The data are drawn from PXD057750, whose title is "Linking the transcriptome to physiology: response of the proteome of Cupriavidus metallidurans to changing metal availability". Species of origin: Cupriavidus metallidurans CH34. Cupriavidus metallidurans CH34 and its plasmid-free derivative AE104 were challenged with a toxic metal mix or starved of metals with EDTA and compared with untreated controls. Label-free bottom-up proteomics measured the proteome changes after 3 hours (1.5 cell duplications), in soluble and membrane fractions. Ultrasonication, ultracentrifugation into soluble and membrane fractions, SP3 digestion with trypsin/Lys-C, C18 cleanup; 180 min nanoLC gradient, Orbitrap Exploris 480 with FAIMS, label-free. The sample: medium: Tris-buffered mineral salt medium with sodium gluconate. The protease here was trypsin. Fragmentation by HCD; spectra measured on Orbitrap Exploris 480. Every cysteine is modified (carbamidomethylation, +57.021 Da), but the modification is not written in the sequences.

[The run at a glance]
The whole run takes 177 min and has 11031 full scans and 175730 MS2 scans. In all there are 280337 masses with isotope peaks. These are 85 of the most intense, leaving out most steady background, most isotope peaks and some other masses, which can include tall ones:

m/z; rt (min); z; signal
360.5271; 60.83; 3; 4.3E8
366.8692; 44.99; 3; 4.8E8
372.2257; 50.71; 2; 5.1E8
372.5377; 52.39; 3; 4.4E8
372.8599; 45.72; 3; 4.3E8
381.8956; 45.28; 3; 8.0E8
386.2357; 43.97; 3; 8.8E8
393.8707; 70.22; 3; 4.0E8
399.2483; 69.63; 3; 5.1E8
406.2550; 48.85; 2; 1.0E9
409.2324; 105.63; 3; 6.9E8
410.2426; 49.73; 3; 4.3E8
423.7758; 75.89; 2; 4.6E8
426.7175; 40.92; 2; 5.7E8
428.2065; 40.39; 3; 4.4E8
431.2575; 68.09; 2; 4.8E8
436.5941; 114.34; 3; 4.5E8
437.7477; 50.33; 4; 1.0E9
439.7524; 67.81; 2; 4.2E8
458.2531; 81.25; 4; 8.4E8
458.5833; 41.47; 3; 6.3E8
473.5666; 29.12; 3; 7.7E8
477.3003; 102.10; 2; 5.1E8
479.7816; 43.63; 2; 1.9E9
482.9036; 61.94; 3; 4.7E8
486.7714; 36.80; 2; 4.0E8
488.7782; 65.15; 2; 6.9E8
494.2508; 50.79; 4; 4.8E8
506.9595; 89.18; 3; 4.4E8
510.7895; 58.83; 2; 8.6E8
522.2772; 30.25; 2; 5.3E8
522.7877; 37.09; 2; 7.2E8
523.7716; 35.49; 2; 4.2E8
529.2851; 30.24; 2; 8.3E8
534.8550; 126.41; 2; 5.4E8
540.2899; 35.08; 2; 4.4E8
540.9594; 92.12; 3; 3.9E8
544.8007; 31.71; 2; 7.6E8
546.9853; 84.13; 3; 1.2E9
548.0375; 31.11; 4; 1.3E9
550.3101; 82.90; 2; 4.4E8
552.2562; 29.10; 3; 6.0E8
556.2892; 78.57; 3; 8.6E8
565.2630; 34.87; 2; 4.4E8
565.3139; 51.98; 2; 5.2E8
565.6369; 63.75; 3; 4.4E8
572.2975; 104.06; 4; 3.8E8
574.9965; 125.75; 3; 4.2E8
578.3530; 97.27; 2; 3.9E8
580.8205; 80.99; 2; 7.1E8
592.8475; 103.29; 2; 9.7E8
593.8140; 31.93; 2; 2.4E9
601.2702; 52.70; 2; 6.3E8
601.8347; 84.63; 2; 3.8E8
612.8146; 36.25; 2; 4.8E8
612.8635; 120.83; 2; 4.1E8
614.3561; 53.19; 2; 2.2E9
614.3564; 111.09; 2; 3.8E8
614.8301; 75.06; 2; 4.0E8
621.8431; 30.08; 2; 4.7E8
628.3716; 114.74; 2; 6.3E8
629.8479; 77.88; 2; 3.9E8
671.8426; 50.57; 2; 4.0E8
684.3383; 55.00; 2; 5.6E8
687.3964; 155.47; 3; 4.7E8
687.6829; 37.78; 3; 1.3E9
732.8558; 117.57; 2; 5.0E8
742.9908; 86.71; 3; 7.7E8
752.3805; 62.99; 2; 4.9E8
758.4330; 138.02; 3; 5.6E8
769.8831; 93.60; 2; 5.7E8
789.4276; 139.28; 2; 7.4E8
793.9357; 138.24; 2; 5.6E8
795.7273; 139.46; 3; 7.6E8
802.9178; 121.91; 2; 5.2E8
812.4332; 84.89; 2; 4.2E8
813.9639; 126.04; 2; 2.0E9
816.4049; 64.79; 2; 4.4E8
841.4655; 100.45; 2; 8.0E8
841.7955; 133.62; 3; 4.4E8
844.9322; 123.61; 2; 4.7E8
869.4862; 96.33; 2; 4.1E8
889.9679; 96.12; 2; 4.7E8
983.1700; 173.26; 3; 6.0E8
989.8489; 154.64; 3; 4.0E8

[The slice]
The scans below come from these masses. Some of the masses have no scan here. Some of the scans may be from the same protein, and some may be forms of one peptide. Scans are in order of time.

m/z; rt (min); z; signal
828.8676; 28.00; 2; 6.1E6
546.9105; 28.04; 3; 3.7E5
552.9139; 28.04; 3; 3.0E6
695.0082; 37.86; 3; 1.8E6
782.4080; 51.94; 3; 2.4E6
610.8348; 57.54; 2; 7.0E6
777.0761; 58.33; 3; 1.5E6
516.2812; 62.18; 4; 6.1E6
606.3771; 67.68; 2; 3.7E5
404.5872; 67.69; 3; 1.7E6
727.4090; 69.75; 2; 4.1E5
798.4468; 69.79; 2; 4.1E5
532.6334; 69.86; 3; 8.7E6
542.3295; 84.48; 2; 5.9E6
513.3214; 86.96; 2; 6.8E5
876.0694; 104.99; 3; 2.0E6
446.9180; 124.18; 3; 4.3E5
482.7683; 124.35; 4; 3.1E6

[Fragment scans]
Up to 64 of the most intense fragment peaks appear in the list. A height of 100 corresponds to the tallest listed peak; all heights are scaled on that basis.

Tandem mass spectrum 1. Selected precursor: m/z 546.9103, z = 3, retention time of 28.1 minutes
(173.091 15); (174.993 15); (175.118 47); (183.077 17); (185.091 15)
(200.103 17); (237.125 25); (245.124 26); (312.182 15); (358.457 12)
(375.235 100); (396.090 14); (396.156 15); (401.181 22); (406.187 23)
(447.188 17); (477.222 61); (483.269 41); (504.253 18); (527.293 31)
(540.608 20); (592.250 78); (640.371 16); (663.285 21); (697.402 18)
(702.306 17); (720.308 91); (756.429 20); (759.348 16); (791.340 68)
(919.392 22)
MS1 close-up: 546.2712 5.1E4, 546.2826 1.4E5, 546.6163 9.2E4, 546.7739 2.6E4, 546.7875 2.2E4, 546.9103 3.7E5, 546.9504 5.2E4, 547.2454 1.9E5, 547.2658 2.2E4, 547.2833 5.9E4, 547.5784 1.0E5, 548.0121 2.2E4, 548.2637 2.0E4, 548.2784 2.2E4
Peak labels: 175.118 is y1, 406.187 is y3, 477.222 is y4, 592.250 is y5, 663.285 is y6, 791.340 is y8, 919.392 is y9, 183.077 is b2, 447.188 is b4, 720.308 is b7, 702.306 is b7-H2O, 173.091 is internal AT, 200.103 is internal QA
Leading candidate: (-18.01)-EATYATTQAGADACAR
Assignment confidence: low
Other candidates: none
Protein: Transcription regulator (MarR family) (Rmet_1871, Q1LM76), if the peptide is right

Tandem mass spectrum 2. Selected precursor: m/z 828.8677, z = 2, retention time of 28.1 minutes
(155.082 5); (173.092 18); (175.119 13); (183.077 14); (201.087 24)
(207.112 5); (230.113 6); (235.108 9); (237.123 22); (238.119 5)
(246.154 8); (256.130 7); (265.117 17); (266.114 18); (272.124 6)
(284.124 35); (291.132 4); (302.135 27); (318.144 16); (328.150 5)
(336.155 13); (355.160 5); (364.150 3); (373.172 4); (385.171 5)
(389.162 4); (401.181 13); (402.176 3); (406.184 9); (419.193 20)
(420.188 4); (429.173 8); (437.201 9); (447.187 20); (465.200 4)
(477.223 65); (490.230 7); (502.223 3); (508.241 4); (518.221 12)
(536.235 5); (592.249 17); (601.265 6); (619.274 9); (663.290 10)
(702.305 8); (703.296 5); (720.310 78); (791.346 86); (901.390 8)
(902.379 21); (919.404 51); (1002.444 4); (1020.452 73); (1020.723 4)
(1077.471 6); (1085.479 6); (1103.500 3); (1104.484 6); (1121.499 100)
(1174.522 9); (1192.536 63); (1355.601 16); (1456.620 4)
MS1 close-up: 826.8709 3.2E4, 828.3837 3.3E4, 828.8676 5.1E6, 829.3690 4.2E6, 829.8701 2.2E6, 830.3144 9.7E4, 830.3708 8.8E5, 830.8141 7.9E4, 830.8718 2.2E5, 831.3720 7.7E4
Peak labels: 175.119 is y1, 246.154 is y2, 406.184 is y3, 477.223 is y4, 592.249 is y5, 663.290 is y6, 720.310 is y7, 791.346 is y8, 919.404 is y9, 1020.452 is y10, 1121.499 is y11, 1192.536 is y12, 1355.601 is y13, 201.087 is b2, 302.135 is b3, 465.200 is b4, 536.235 is b5, 389.162 is y3-NH3, 901.390 is y9-H2O, 902.379 is y9-NH3, 1002.444 is y10-H2O, 1174.522 is y12-H2O, 183.077 is b2-H2O, 284.124 is b3-H2O, 447.187 is b4-H2O, 518.221 is b5-H2O, 619.274 is b6-H2O, 173.092 is a2, 437.201 is a4, 508.241 is a5, 207.112 is internal YA-CO, 230.113 is internal TQ, 235.108 is internal YA, 237.123 is internal TY-CO, 265.117 is internal TY, 318.144 is internal ATY-H2O, 336.155 is internal ATY
Leading candidate: EATYATTQAGADACAR
Assignment confidence: very high
Other candidates: none
Protein: Transcription regulator (MarR family) (Rmet_1871, Q1LM76)

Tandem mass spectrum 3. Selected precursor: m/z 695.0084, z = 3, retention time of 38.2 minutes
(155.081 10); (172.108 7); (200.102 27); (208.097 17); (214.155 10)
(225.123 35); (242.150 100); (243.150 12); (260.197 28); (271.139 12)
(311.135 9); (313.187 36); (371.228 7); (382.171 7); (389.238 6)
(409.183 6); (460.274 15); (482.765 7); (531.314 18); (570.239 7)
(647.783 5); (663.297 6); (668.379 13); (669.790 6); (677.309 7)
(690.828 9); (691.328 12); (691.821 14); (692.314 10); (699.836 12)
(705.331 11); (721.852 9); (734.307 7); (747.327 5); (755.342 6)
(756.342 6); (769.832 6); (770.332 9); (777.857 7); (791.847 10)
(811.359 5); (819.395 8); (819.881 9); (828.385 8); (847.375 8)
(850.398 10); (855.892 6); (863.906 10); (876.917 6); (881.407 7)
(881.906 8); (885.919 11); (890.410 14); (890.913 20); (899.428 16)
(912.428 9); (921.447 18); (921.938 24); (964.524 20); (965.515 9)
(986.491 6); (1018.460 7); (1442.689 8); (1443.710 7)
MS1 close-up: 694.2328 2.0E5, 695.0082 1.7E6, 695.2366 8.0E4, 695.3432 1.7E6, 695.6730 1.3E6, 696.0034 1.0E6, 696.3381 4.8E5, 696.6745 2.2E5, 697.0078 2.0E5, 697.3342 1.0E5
Peak labels: -
Leading candidate: not identified

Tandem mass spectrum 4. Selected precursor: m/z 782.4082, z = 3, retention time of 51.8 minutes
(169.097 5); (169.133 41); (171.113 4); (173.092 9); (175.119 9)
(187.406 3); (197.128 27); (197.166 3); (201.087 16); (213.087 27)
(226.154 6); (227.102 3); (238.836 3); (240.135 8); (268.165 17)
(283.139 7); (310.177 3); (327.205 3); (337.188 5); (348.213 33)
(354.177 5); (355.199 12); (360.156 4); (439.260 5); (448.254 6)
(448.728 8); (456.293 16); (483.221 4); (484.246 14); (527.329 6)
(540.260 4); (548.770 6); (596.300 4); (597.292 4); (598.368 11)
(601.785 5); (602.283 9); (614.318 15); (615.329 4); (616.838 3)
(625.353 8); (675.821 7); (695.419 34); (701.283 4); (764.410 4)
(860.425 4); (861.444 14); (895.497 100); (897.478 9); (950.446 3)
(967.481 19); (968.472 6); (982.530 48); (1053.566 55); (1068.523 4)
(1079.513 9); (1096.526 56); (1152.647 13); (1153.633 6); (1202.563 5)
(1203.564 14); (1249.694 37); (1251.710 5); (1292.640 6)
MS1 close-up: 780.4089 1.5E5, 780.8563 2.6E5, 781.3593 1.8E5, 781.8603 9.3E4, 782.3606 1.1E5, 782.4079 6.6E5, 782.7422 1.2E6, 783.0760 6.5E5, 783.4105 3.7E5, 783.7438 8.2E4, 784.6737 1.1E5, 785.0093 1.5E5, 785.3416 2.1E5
Peak labels: 175.119 is y1, 456.293 is y4, 527.329 is y5, 598.368 is y6, 695.419 is y7, 348.213 is y7 2+, 895.497 is y9, 448.254 is y9 2+, 982.530 is y10, 1053.566 is y11, 1152.647 is y12, 1249.694 is y13, 625.353 is y13 2+, 226.154 is b2, 614.318 is b6, 448.728 is b9 2+, 967.481 is b10, 484.246 is b10 2+, 1096.526 is b11, 548.770 is b11 2+, 597.292 is b12 2+, 1292.640 is b13, 439.260 is y4-NH3, 616.838 is y13-NH3 2+, 596.300 is b6-H2O, 950.446 is b10-NH3, 1079.513 is b11-NH3, 540.260 is b11-NH3 2+, 169.097 is internal PA, 169.133 is internal PV-CO, 171.113 is internal VA, 173.092 is internal AE-CO, 197.128 is internal PV, 201.087 is internal AE, 227.102 is internal EP, 240.135 is internal PAA, 268.165 is internal PVA, 283.139 is internal PAN, 337.188 is internal PAAP, 354.177 is internal PANA, 355.199 is internal PVAS, 483.221 is internal PANAE
Leading candidate: KPVSDSPANAEPVASP(+15.99)SPAAPLAR
Assignment confidence: moderate
Other candidates: none
Protein: Transcription regulator (MarR family) (Rmet_1871, Q1LM76), if the peptide is right

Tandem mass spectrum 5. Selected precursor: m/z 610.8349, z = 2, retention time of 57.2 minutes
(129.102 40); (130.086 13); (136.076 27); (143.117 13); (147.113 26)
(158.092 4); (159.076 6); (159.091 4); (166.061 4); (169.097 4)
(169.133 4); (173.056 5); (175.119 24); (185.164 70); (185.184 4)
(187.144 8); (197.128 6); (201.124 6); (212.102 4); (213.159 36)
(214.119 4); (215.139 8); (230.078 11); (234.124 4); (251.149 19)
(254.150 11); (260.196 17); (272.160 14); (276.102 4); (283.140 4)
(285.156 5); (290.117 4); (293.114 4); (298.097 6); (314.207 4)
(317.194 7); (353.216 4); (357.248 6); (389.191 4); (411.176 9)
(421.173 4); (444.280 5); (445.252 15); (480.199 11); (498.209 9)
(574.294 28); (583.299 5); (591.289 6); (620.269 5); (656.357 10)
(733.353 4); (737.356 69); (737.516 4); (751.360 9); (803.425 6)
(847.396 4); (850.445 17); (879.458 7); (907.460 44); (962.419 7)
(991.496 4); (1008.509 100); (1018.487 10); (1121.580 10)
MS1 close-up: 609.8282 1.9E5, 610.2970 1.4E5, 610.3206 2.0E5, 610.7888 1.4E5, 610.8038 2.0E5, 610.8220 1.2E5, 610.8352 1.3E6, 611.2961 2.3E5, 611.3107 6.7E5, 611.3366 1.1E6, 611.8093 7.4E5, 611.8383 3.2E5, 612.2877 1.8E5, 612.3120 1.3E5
Peak labels: 175.119 is y1, 317.194 is y3, 445.252 is y4, 574.294 is y5, 737.356 is y6, 850.445 is y7, 907.460 is y8, 1008.509 is y9, 213.159 is b2, 314.207 is b3, 158.092 is y1-NH3, 353.216 is b4-H2O, 185.164 is a2, 159.076 is internal TG, 187.144 is internal LT-CO, 197.128 is internal LT-H2O, 215.139 is internal LT, 254.150 is internal LTG-H2O, 272.160 is internal LTG, 293.114 is internal YE, 421.173 is internal YEQ, 136.076 is imm. Y
Leading candidate: VLTGLYEQAAR
Assignment confidence: very high
Other candidates: none
Protein: Transcription regulator (MarR family) (Rmet_1871, Q1LM76)

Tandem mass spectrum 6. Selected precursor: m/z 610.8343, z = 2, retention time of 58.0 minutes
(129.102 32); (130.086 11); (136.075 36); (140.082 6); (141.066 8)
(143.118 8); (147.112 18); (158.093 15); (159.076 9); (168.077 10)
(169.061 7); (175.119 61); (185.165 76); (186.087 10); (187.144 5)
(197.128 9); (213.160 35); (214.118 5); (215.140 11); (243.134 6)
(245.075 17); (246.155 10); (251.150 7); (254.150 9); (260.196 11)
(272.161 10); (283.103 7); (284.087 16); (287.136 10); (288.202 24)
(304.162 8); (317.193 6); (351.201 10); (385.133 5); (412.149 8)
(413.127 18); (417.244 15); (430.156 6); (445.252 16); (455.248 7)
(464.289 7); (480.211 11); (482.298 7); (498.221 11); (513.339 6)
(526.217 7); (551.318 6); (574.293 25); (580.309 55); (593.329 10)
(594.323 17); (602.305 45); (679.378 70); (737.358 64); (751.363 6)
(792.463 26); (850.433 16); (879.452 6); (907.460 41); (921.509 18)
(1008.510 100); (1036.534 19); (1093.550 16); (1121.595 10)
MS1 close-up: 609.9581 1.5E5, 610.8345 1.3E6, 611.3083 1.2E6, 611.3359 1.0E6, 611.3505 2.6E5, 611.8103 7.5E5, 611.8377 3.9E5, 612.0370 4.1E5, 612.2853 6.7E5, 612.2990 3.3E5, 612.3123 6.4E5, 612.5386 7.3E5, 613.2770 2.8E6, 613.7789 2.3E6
The same precursor as scan 5. The peaks in common include that scan's y1, y3, y4, y5, y6, y7, y8 and y9.
Peak labels: 175.119 is y1, 246.155 is y2, 317.193 is y3, 445.252 is y4, 574.293 is y5, 737.358 is y6, 850.433 is y7, 907.460 is y8, 1008.510 is y9, 1121.595 is y10, 213.160 is b2, 158.093 is y1-NH3, 185.165 is a2, 141.066 is internal TG-H2O, 159.076 is internal TG, 187.144 is internal LT-CO, 197.128 is internal LT-H2O, 215.140 is internal LT, 254.150 is internal LTG-H2O, 272.161 is internal LTG, 136.075 is imm. Y
Leading candidate: VLTGLYEQAAR
Assignment confidence: very high
Other candidates: none
Protein: Transcription regulator (MarR family) (Rmet_1871, Q1LM76)
Probably co-isolated: QGDEIVYIER, 2+, precursor 611.31. Ions: 186.087 is b2, 304.162 is y2, 417.244 is y3, 430.156 is b4, 580.309 is y4, 679.378 is y5, 792.463 is y6, 921.509 is y7, 1036.534 is y8, 1093.550 is y9

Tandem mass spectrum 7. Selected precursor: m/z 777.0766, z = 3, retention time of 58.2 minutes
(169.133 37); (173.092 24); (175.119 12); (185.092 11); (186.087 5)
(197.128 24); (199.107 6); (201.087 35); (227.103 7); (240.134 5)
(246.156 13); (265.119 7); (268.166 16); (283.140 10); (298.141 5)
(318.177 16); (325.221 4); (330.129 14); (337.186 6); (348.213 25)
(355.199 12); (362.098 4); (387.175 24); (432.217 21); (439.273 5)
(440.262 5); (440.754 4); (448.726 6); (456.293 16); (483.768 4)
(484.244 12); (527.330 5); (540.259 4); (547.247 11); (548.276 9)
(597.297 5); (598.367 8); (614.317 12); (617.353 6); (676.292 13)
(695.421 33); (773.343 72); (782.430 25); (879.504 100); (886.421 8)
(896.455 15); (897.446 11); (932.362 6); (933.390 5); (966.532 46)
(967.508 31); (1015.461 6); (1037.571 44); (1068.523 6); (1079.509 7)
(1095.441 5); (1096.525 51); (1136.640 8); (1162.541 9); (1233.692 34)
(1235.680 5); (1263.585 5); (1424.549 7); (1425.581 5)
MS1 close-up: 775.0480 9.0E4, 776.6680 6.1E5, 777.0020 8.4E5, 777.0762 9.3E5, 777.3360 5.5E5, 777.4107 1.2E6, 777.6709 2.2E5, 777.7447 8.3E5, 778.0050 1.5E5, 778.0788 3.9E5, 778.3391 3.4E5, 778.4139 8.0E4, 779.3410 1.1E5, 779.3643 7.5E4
Peak labels: 175.119 is y1, 246.156 is y2, 456.293 is y4, 527.330 is y5, 598.367 is y6, 695.421 is y7, 348.213 is y7 2+, 879.504 is y9, 966.532 is y10, 483.768 is y10 2+, 1037.571 is y11, 1136.640 is y12, 1233.692 is y13, 617.353 is y13 2+, 325.221 is b3, 614.317 is b6, 896.455 is b9, 448.726 is b9 2+, 484.244 is b10 2+, 1096.525 is b11, 597.297 is b12 2+, 1079.509 is b11-NH3, 540.259 is b11-NH3 2+, 169.133 is internal PV-CO, 173.092 is internal AE-CO, 185.092 is internal SP, 186.087 is internal AN, 197.128 is internal PV, 199.107 is internal EP-CO, 201.087 is internal AE, 227.103 is internal EP, 240.134 is internal PAA, 268.166 is internal PVA, 283.140 is internal PAN, 298.141 is internal AEP, 337.186 is internal PAAP, 355.199 is internal PVAS
Leading candidate: KPVSDSPANAEPVASPSPAAPLAR
Assignment confidence: very high
Other candidates: none
Protein: Transcription regulator (MarR family) (Rmet_1871, Q1LM76)

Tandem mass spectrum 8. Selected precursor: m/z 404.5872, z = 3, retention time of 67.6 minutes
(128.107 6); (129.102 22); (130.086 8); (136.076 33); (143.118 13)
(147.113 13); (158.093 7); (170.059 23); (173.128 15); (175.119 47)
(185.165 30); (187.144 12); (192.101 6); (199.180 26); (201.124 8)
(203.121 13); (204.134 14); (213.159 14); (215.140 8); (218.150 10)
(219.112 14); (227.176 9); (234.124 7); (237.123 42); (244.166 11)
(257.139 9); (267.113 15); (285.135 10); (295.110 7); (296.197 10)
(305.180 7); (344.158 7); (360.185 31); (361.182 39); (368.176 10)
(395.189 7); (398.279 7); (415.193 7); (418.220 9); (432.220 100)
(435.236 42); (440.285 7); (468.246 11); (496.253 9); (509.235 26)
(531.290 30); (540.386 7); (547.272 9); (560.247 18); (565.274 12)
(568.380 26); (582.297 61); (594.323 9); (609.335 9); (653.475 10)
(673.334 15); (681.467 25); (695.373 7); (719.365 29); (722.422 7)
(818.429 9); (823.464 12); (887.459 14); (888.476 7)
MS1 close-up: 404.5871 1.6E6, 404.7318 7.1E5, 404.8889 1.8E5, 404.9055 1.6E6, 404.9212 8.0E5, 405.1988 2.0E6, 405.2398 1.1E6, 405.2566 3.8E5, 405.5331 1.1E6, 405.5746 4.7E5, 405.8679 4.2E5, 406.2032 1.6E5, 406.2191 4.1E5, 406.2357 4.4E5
Peak labels: 175.119 is y1, 361.182 is y3, 432.220 is y4, 531.290 is y5, 398.279 is b4, 568.380 is b6, 681.467 is b7, 158.093 is y1-NH3, 344.158 is y3-NH3, 415.193 is y4-NH3, 257.139 is y5-H2O 2+, 540.386 is a6, 653.475 is a7
Leading candidate: KLVGLGLVAGER
Assignment confidence: very high
Other candidates: none
Protein: Transcription regulator (MarR family) (Rmet_1871, Q1LM76)

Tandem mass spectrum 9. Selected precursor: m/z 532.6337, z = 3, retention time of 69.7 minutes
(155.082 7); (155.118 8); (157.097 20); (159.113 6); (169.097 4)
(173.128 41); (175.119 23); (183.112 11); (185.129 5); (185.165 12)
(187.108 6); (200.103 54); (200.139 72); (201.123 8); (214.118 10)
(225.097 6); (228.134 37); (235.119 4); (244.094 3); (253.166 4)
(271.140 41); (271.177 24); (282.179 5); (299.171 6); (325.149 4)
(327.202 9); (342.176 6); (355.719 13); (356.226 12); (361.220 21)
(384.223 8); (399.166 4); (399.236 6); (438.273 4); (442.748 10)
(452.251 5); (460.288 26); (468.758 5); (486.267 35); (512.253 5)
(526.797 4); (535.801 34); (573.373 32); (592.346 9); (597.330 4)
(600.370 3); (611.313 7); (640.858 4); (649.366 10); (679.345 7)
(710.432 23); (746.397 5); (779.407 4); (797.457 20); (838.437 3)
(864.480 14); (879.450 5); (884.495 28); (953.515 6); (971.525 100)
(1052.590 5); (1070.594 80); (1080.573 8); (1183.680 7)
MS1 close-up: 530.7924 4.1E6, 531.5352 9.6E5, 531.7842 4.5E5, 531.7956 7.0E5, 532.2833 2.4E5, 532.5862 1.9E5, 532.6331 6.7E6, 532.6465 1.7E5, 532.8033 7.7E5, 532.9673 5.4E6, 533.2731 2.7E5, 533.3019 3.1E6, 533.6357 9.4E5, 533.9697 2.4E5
Peak labels: 175.119 is y1, 361.220 is y3, 460.288 is y4, 573.373 is y5, 710.432 is y6, 355.719 is y6 2+, 797.457 is y7, 399.236 is y7 2+, 884.495 is y8, 442.748 is y8 2+, 971.525 is y9, 486.267 is y9 2+, 1070.594 is y10, 535.801 is y10 2+, 1183.680 is y11, 592.346 is y11 2+, 649.366 is y12 2+, 200.103 is b3, 299.171 is b4, 953.515 is y9-H2O, 1052.590 is y10-H2O, 526.797 is y10-H2O 2+, 271.177 is a4, 157.097 is internal GV, 159.113 is internal VS-CO, 169.097 is internal VS-H2O, 187.108 is internal VS, 200.139 is internal NI-CO, 214.118 is internal VN, 225.097 is internal SH, 228.134 is internal NI, 271.140 is internal GVN, 327.202 is internal VNI, 342.176 is internal AGVN, 384.223 is internal GVNI
Leading candidate: AAGVNIVSSSHLVSVR
Assignment confidence: very high
Other candidates: none
Protein: Transcription regulator (MarR family) (Rmet_1871, Q1LM76)

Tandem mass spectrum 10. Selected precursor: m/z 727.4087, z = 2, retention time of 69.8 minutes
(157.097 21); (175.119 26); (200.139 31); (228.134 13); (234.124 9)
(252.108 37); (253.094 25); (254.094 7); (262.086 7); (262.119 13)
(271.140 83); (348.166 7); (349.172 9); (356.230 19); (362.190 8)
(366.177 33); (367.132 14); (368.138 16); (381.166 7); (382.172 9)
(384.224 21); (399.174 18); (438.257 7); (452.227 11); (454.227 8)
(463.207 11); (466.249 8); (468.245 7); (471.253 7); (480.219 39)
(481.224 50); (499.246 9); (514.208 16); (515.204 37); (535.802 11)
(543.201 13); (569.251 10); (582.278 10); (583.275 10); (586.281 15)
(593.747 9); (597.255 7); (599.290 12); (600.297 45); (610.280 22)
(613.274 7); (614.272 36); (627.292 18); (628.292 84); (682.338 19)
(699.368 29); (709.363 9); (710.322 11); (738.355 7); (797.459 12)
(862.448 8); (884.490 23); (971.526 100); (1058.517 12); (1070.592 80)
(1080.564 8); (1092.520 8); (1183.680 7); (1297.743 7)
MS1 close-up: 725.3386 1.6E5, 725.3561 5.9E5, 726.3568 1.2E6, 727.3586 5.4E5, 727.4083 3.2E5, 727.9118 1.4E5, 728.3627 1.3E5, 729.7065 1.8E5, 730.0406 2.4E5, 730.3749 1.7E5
Against scan 9, this peptide measures about 142.08 Da lighter. Recurring here: that scan's y1, y7, y8, y9, y10, y10 2+ and y11. Shifted by that mass: that scan's b4 to 157.097 (b2 here).
Peak labels: 175.119 is y1, 797.459 is y7, 884.490 is y8, 971.526 is y9, 1070.592 is y10, 535.802 is y10 2+, 1183.680 is y11, 157.097 is b2, 271.140 is b3, 384.224 is b4, 356.230 is a4
Leading candidate: GVNIVSSSHLVSVR
Assignment confidence: very high
Other candidates: none
Protein: Transcription regulator (MarR family) (Rmet_1871, Q1LM76)

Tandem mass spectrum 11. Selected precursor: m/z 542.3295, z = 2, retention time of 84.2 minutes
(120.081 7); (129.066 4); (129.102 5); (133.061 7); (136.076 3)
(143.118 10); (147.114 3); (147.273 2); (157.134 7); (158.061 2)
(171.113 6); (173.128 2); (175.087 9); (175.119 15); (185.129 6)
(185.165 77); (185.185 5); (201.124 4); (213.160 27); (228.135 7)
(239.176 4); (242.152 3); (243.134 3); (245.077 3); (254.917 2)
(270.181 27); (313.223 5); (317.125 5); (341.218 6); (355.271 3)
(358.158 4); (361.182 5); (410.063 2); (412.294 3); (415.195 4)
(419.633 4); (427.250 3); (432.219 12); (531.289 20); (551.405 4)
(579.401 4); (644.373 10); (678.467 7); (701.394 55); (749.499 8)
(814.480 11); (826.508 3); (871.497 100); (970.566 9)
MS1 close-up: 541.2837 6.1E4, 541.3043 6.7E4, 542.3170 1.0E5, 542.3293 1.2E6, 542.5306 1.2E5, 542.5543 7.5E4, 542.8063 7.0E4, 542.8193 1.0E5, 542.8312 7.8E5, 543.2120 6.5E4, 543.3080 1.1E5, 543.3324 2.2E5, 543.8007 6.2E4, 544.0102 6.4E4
Against scan 8, the neutral mass is about 128.10 Da lighter. The peaks in common include scan 8's y1, y3, y4 and y5. Moved by the same mass: that scan's b4 to 270.181 (b3 here).
Peak labels: 175.119 is y1, 361.182 is y3, 432.219 is y4, 531.289 is y5, 644.373 is y6, 701.394 is y7, 814.480 is y8, 871.497 is y9, 970.566 is y10, 213.160 is b2, 270.181 is b3, 415.195 is y4-NH3, 427.250 is y9-H2O 2+, 185.165 is a2, 129.066 is internal AG, 143.118 is internal GL-CO, 171.113 is internal GL, 228.135 is internal GLG, 341.218 is internal GLGL
Leading candidate: LVGLGLVAGER
Assignment confidence: very high
Other candidates: none
Protein: Transcription regulator (MarR family) (Rmet_1871, Q1LM76)

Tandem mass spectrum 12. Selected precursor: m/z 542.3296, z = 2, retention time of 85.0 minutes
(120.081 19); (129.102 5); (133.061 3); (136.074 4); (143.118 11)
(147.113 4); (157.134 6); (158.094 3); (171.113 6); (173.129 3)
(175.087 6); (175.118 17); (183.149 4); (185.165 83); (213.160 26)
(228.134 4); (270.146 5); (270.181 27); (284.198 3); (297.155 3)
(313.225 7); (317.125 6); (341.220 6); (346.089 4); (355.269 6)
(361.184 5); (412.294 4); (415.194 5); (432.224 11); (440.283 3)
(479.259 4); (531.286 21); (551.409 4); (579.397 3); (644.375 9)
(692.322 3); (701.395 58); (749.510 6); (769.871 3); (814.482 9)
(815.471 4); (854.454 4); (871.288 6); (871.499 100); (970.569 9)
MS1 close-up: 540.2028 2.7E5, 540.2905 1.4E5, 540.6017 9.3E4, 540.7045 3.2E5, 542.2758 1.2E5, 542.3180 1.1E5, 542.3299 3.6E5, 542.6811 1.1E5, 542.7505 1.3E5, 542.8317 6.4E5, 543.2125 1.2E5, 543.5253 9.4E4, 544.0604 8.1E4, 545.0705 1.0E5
Same precursor as scan 11. Recurring here: scan 11's y3, y4, y5, y6, y7, y8, y9 and y10.
Peak labels: 175.118 is y1, 361.184 is y3, 432.224 is y4, 531.286 is y5, 644.375 is y6, 701.395 is y7, 814.482 is y8, 871.499 is y9, 970.569 is y10, 213.160 is b2, 270.181 is b3, 440.283 is b5, 158.094 is y1-NH3, 415.194 is y4-NH3, 185.165 is a2, 412.294 is a5, 143.118 is internal GL-CO, 171.113 is internal GL, 228.134 is internal GLG, 284.198 is internal LGL, 341.220 is internal GLGL
Leading candidate: LVGLGLVAGER
Assignment confidence: very high
Other candidates: none
Protein: Transcription regulator (MarR family) (Rmet_1871, Q1LM76)

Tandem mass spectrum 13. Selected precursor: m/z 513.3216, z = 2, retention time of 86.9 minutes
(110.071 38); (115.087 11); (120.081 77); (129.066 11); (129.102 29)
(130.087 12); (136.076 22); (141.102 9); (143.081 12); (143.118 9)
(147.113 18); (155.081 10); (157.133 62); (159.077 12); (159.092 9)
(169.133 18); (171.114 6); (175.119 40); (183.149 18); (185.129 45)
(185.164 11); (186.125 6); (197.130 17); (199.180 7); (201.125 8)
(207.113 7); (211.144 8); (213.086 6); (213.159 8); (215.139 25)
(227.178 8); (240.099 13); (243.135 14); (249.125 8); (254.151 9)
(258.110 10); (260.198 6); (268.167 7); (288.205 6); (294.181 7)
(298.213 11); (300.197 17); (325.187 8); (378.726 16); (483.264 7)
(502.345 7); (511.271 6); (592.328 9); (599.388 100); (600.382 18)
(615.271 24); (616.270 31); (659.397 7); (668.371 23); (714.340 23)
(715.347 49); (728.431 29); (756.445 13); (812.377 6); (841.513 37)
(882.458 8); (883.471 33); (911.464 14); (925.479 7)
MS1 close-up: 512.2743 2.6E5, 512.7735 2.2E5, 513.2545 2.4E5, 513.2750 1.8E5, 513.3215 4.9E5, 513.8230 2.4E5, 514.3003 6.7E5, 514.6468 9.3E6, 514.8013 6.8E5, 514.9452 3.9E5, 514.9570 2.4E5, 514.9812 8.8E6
Peak labels: 175.119 is y1, 288.205 is y2, 599.388 is y5, 300.197 is y5 2+, 728.431 is y6, 841.513 is y7, 185.129 is b2, 298.213 is b3, 157.133 is a2
Leading candidate: ALLEPTLIR
Assignment confidence: very high
Other candidates: none
Protein: Transcriptional regulator, GntR family (Rmet_5099, Q1LD18)

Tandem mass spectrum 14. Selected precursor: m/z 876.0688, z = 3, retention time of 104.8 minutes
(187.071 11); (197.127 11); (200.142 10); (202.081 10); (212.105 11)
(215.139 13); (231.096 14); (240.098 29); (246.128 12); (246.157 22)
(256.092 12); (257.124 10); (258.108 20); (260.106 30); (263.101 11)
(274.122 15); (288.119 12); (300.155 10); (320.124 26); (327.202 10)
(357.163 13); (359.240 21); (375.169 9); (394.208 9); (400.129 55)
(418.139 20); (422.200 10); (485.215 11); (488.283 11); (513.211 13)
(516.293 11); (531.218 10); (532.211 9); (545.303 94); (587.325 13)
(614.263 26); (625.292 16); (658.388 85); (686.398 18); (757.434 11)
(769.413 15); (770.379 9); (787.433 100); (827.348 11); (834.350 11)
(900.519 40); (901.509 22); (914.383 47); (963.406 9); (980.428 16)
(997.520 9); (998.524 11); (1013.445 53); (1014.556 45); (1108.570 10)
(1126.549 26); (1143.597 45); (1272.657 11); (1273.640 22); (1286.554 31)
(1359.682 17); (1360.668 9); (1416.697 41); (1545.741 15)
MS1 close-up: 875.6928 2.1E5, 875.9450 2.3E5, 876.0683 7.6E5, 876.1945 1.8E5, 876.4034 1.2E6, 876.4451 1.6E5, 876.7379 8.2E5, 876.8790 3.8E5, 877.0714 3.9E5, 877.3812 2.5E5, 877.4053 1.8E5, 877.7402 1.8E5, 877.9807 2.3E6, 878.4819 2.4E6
Peak labels: 246.157 is y2, 359.240 is y3, 488.283 is y4, 545.303 is y5, 658.388 is y6, 787.433 is y7, 900.519 is y8, 1014.556 is y9, 1143.597 is y10, 1272.657 is y11, 1359.682 is y12, 1416.697 is y13, 1545.741 is y14, 258.108 is b2, 418.139 is b3, 531.218 is b4, 769.413 is y7-H2O, 997.520 is y9-NH3, 240.098 is b2-H2O, 400.129 is b3-H2O, 513.211 is b4-H2O, 614.263 is b5-H2O, 187.071 is internal EG, 197.127 is internal LT-H2O, 202.081 is internal SN, 215.139 is internal LT, 231.096 is internal TE, 246.128 is internal CL-CO, 274.122 is internal CL, 288.119 is internal TEG, 300.155 is internal EIG, 375.169 is internal CLT, 998.524 is y9-NH3 isotope
Leading candidate: EQCLTSNFTEGSEENLEIGELAR
Assignment confidence: very high
Other candidates: none
Protein: Transcription regulator (MarR family) (Rmet_1871, Q1LM76)
Probably co-isolated: FDGFCIVSSDSDFTR, 2+, precursor 876.88. Ions: 263.101 is b2, 320.124 is b3, 625.292 is y5, 827.348 is y7, 914.383 is y8, 1013.445 is b9

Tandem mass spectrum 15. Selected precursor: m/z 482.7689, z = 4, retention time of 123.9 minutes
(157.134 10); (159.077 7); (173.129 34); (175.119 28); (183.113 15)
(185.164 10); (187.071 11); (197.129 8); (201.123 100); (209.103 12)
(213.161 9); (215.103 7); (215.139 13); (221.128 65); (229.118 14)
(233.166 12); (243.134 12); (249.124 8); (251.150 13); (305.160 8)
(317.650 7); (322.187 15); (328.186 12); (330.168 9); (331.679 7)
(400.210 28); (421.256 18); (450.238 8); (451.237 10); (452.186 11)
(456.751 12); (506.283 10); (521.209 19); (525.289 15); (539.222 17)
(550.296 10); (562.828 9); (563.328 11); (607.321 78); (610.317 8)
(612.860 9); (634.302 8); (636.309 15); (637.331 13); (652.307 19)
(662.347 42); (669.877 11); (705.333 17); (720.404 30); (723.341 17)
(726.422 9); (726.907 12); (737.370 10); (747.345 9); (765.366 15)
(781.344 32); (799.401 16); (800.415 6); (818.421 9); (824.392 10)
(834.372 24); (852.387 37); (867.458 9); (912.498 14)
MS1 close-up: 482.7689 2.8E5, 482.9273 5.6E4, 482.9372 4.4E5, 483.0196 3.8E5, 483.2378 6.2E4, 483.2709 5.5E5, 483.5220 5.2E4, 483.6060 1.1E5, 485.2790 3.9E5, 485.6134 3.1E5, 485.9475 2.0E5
Peak labels: 175.119 is y1, 525.289 is y4, 662.347 is y5, 331.679 is y5 2+, 799.401 is y6, 400.210 is y6 2+, 912.498 is y7, 456.751 is y7 2+, 506.283 is y8 2+, 562.828 is y9 2+, 669.877 is y11 2+, 726.422 is y12 2+, 229.118 is b2, 330.168 is b3, 705.333 is b6, 800.415 is b14-NH3 2+, 201.123 is a2, 328.186 is internal LDV, 563.328 is y9 2+ isotope
Leading candidate: DLTFLDVLVLHHVNHR
Assignment confidence: very high
Other candidates: none
Protein: Transcription regulator (MarR family) (Rmet_1871, Q1LM76)

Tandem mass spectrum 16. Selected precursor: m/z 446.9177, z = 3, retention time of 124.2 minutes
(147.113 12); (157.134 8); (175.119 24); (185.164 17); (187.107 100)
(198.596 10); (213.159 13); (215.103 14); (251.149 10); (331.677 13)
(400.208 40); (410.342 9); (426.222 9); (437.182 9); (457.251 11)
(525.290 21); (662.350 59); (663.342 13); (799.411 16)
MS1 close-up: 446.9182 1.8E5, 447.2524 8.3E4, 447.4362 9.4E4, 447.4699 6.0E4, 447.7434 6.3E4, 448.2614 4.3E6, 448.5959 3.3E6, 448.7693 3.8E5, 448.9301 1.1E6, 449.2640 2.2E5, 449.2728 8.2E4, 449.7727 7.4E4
Relative to scan 15, the neutral mass is about 589.32 Da lighter. Recurring here: scan 15's y1, y4, y5, y5 2+, y6 and y6 2+.
Peak labels: 175.119 is y1, 426.222 is y3, 525.290 is y4, 662.350 is y5, 331.677 is y5 2+, 799.411 is y6, 400.208 is y6 2+, 215.103 is b2, 187.107 is a2, 185.164 is internal VL-CO, 213.159 is internal VL, 251.149 is internal LH
Leading candidate: DVLVLHHVNHR
Assignment confidence: very high
Other candidates: none
Protein: Transcription regulator (MarR family) (Rmet_1871, Q1LM76)

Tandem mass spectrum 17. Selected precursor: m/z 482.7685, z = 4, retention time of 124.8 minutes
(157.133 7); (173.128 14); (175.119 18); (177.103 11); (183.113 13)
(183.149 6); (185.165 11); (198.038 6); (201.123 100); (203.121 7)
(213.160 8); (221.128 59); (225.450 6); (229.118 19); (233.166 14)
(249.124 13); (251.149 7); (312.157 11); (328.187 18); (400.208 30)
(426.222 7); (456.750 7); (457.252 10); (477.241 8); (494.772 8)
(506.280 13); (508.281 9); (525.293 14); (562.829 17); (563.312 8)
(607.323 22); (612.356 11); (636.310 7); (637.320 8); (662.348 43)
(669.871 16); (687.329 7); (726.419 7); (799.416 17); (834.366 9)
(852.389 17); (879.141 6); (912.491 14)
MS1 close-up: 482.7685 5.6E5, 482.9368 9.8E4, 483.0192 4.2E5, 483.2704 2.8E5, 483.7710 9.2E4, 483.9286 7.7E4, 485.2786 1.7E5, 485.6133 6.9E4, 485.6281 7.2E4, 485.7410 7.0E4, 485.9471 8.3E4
The same precursor as scan 15. Recurring here: scan 15's y6, y6 2+, y7, y7 2+, y8 2+, y9 2+, y11 2+ and y12 2+.
Peak labels: 175.119 is y1, 426.222 is y3, 525.293 is y4, 662.348 is y5, 799.416 is y6, 400.208 is y6 2+, 912.491 is y7, 456.750 is y7 2+, 506.280 is y8 2+, 562.829 is y9 2+, 612.356 is y10 2+, 669.871 is y11 2+, 726.419 is y12 2+, 229.118 is b2, 477.241 is b4, 312.157 is b3-H2O, 687.329 is b6-H2O, 201.123 is a2, 185.165 is internal VL-CO, 213.160 is internal VL, 221.128 is internal TF-CO, 249.124 is internal TF, 251.149 is internal LH, 328.187 is internal LDV
Leading candidate: DLTFLDVLVLHHVNHR
Assignment confidence: very high
Other candidates: none
Protein: Transcription regulator (MarR family) (Rmet_1871, Q1LM76)

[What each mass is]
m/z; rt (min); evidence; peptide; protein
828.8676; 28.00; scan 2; EATYATTQAGADACAR; Transcription regulator (MarR family) (Q1LM76)
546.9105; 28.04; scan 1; (-18.01)-EATYATTQAGADACAR (uncertain); Transcription regulator (MarR family) (Q1LM76), if the peptide is right
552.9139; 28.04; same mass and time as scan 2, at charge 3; EATYATTQAGADACAR; Transcription regulator (MarR family) (Q1LM76)
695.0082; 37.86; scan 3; unknown; -
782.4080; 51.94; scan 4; KPVSDSPANAEPVASP(+15.99)SPAAPLAR (uncertain); Transcription regulator (MarR family) (Q1LM76), if the peptide is right
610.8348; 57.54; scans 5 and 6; VLTGLYEQAAR; Transcription regulator (MarR family) (Q1LM76)
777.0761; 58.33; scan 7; KPVSDSPANAEPVASPSPAAPLAR; Transcription regulator (MarR family) (Q1LM76)
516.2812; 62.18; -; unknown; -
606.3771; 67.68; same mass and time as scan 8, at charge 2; KLVGLGLVAGER; Transcription regulator (MarR family) (Q1LM76)
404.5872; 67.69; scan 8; KLVGLGLVAGER; Transcription regulator (MarR family) (Q1LM76)
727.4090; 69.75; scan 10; GVNIVSSSHLVSVR; Transcription regulator (MarR family) (Q1LM76)
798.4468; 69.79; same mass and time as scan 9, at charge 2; AAGVNIVSSSHLVSVR; Transcription regulator (MarR family) (Q1LM76)
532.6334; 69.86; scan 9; AAGVNIVSSSHLVSVR; Transcription regulator (MarR family) (Q1LM76)
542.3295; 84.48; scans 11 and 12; LVGLGLVAGER; Transcription regulator (MarR family) (Q1LM76)
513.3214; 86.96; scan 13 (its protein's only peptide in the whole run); ALLEPTLIR; Transcriptional regulator, GntR family (Q1LD18) (rests on one peptide)
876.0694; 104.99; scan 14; EQCLTSNFTEGSEENLEIGELAR; Transcription regulator (MarR family) (Q1LM76)
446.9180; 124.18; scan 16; DVLVLHHVNHR; Transcription regulator (MarR family) (Q1LM76)
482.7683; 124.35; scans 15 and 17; DLTFLDVLVLHHVNHR; Transcription regulator (MarR family) (Q1LM76)

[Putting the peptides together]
- Scans 2, 5, 6, 7, 8, 9, 10, 11, 12, 14, 15, 16 and 17: 10 peptides of Transcription regulator (MarR family) (Rmet_1871, Q1LM76). These scans cover residues 4-43, 76-91, 118-129, 133-148, 154-176 and 180-190 of its 195 residues. Scans 1 and 4 may belong here too.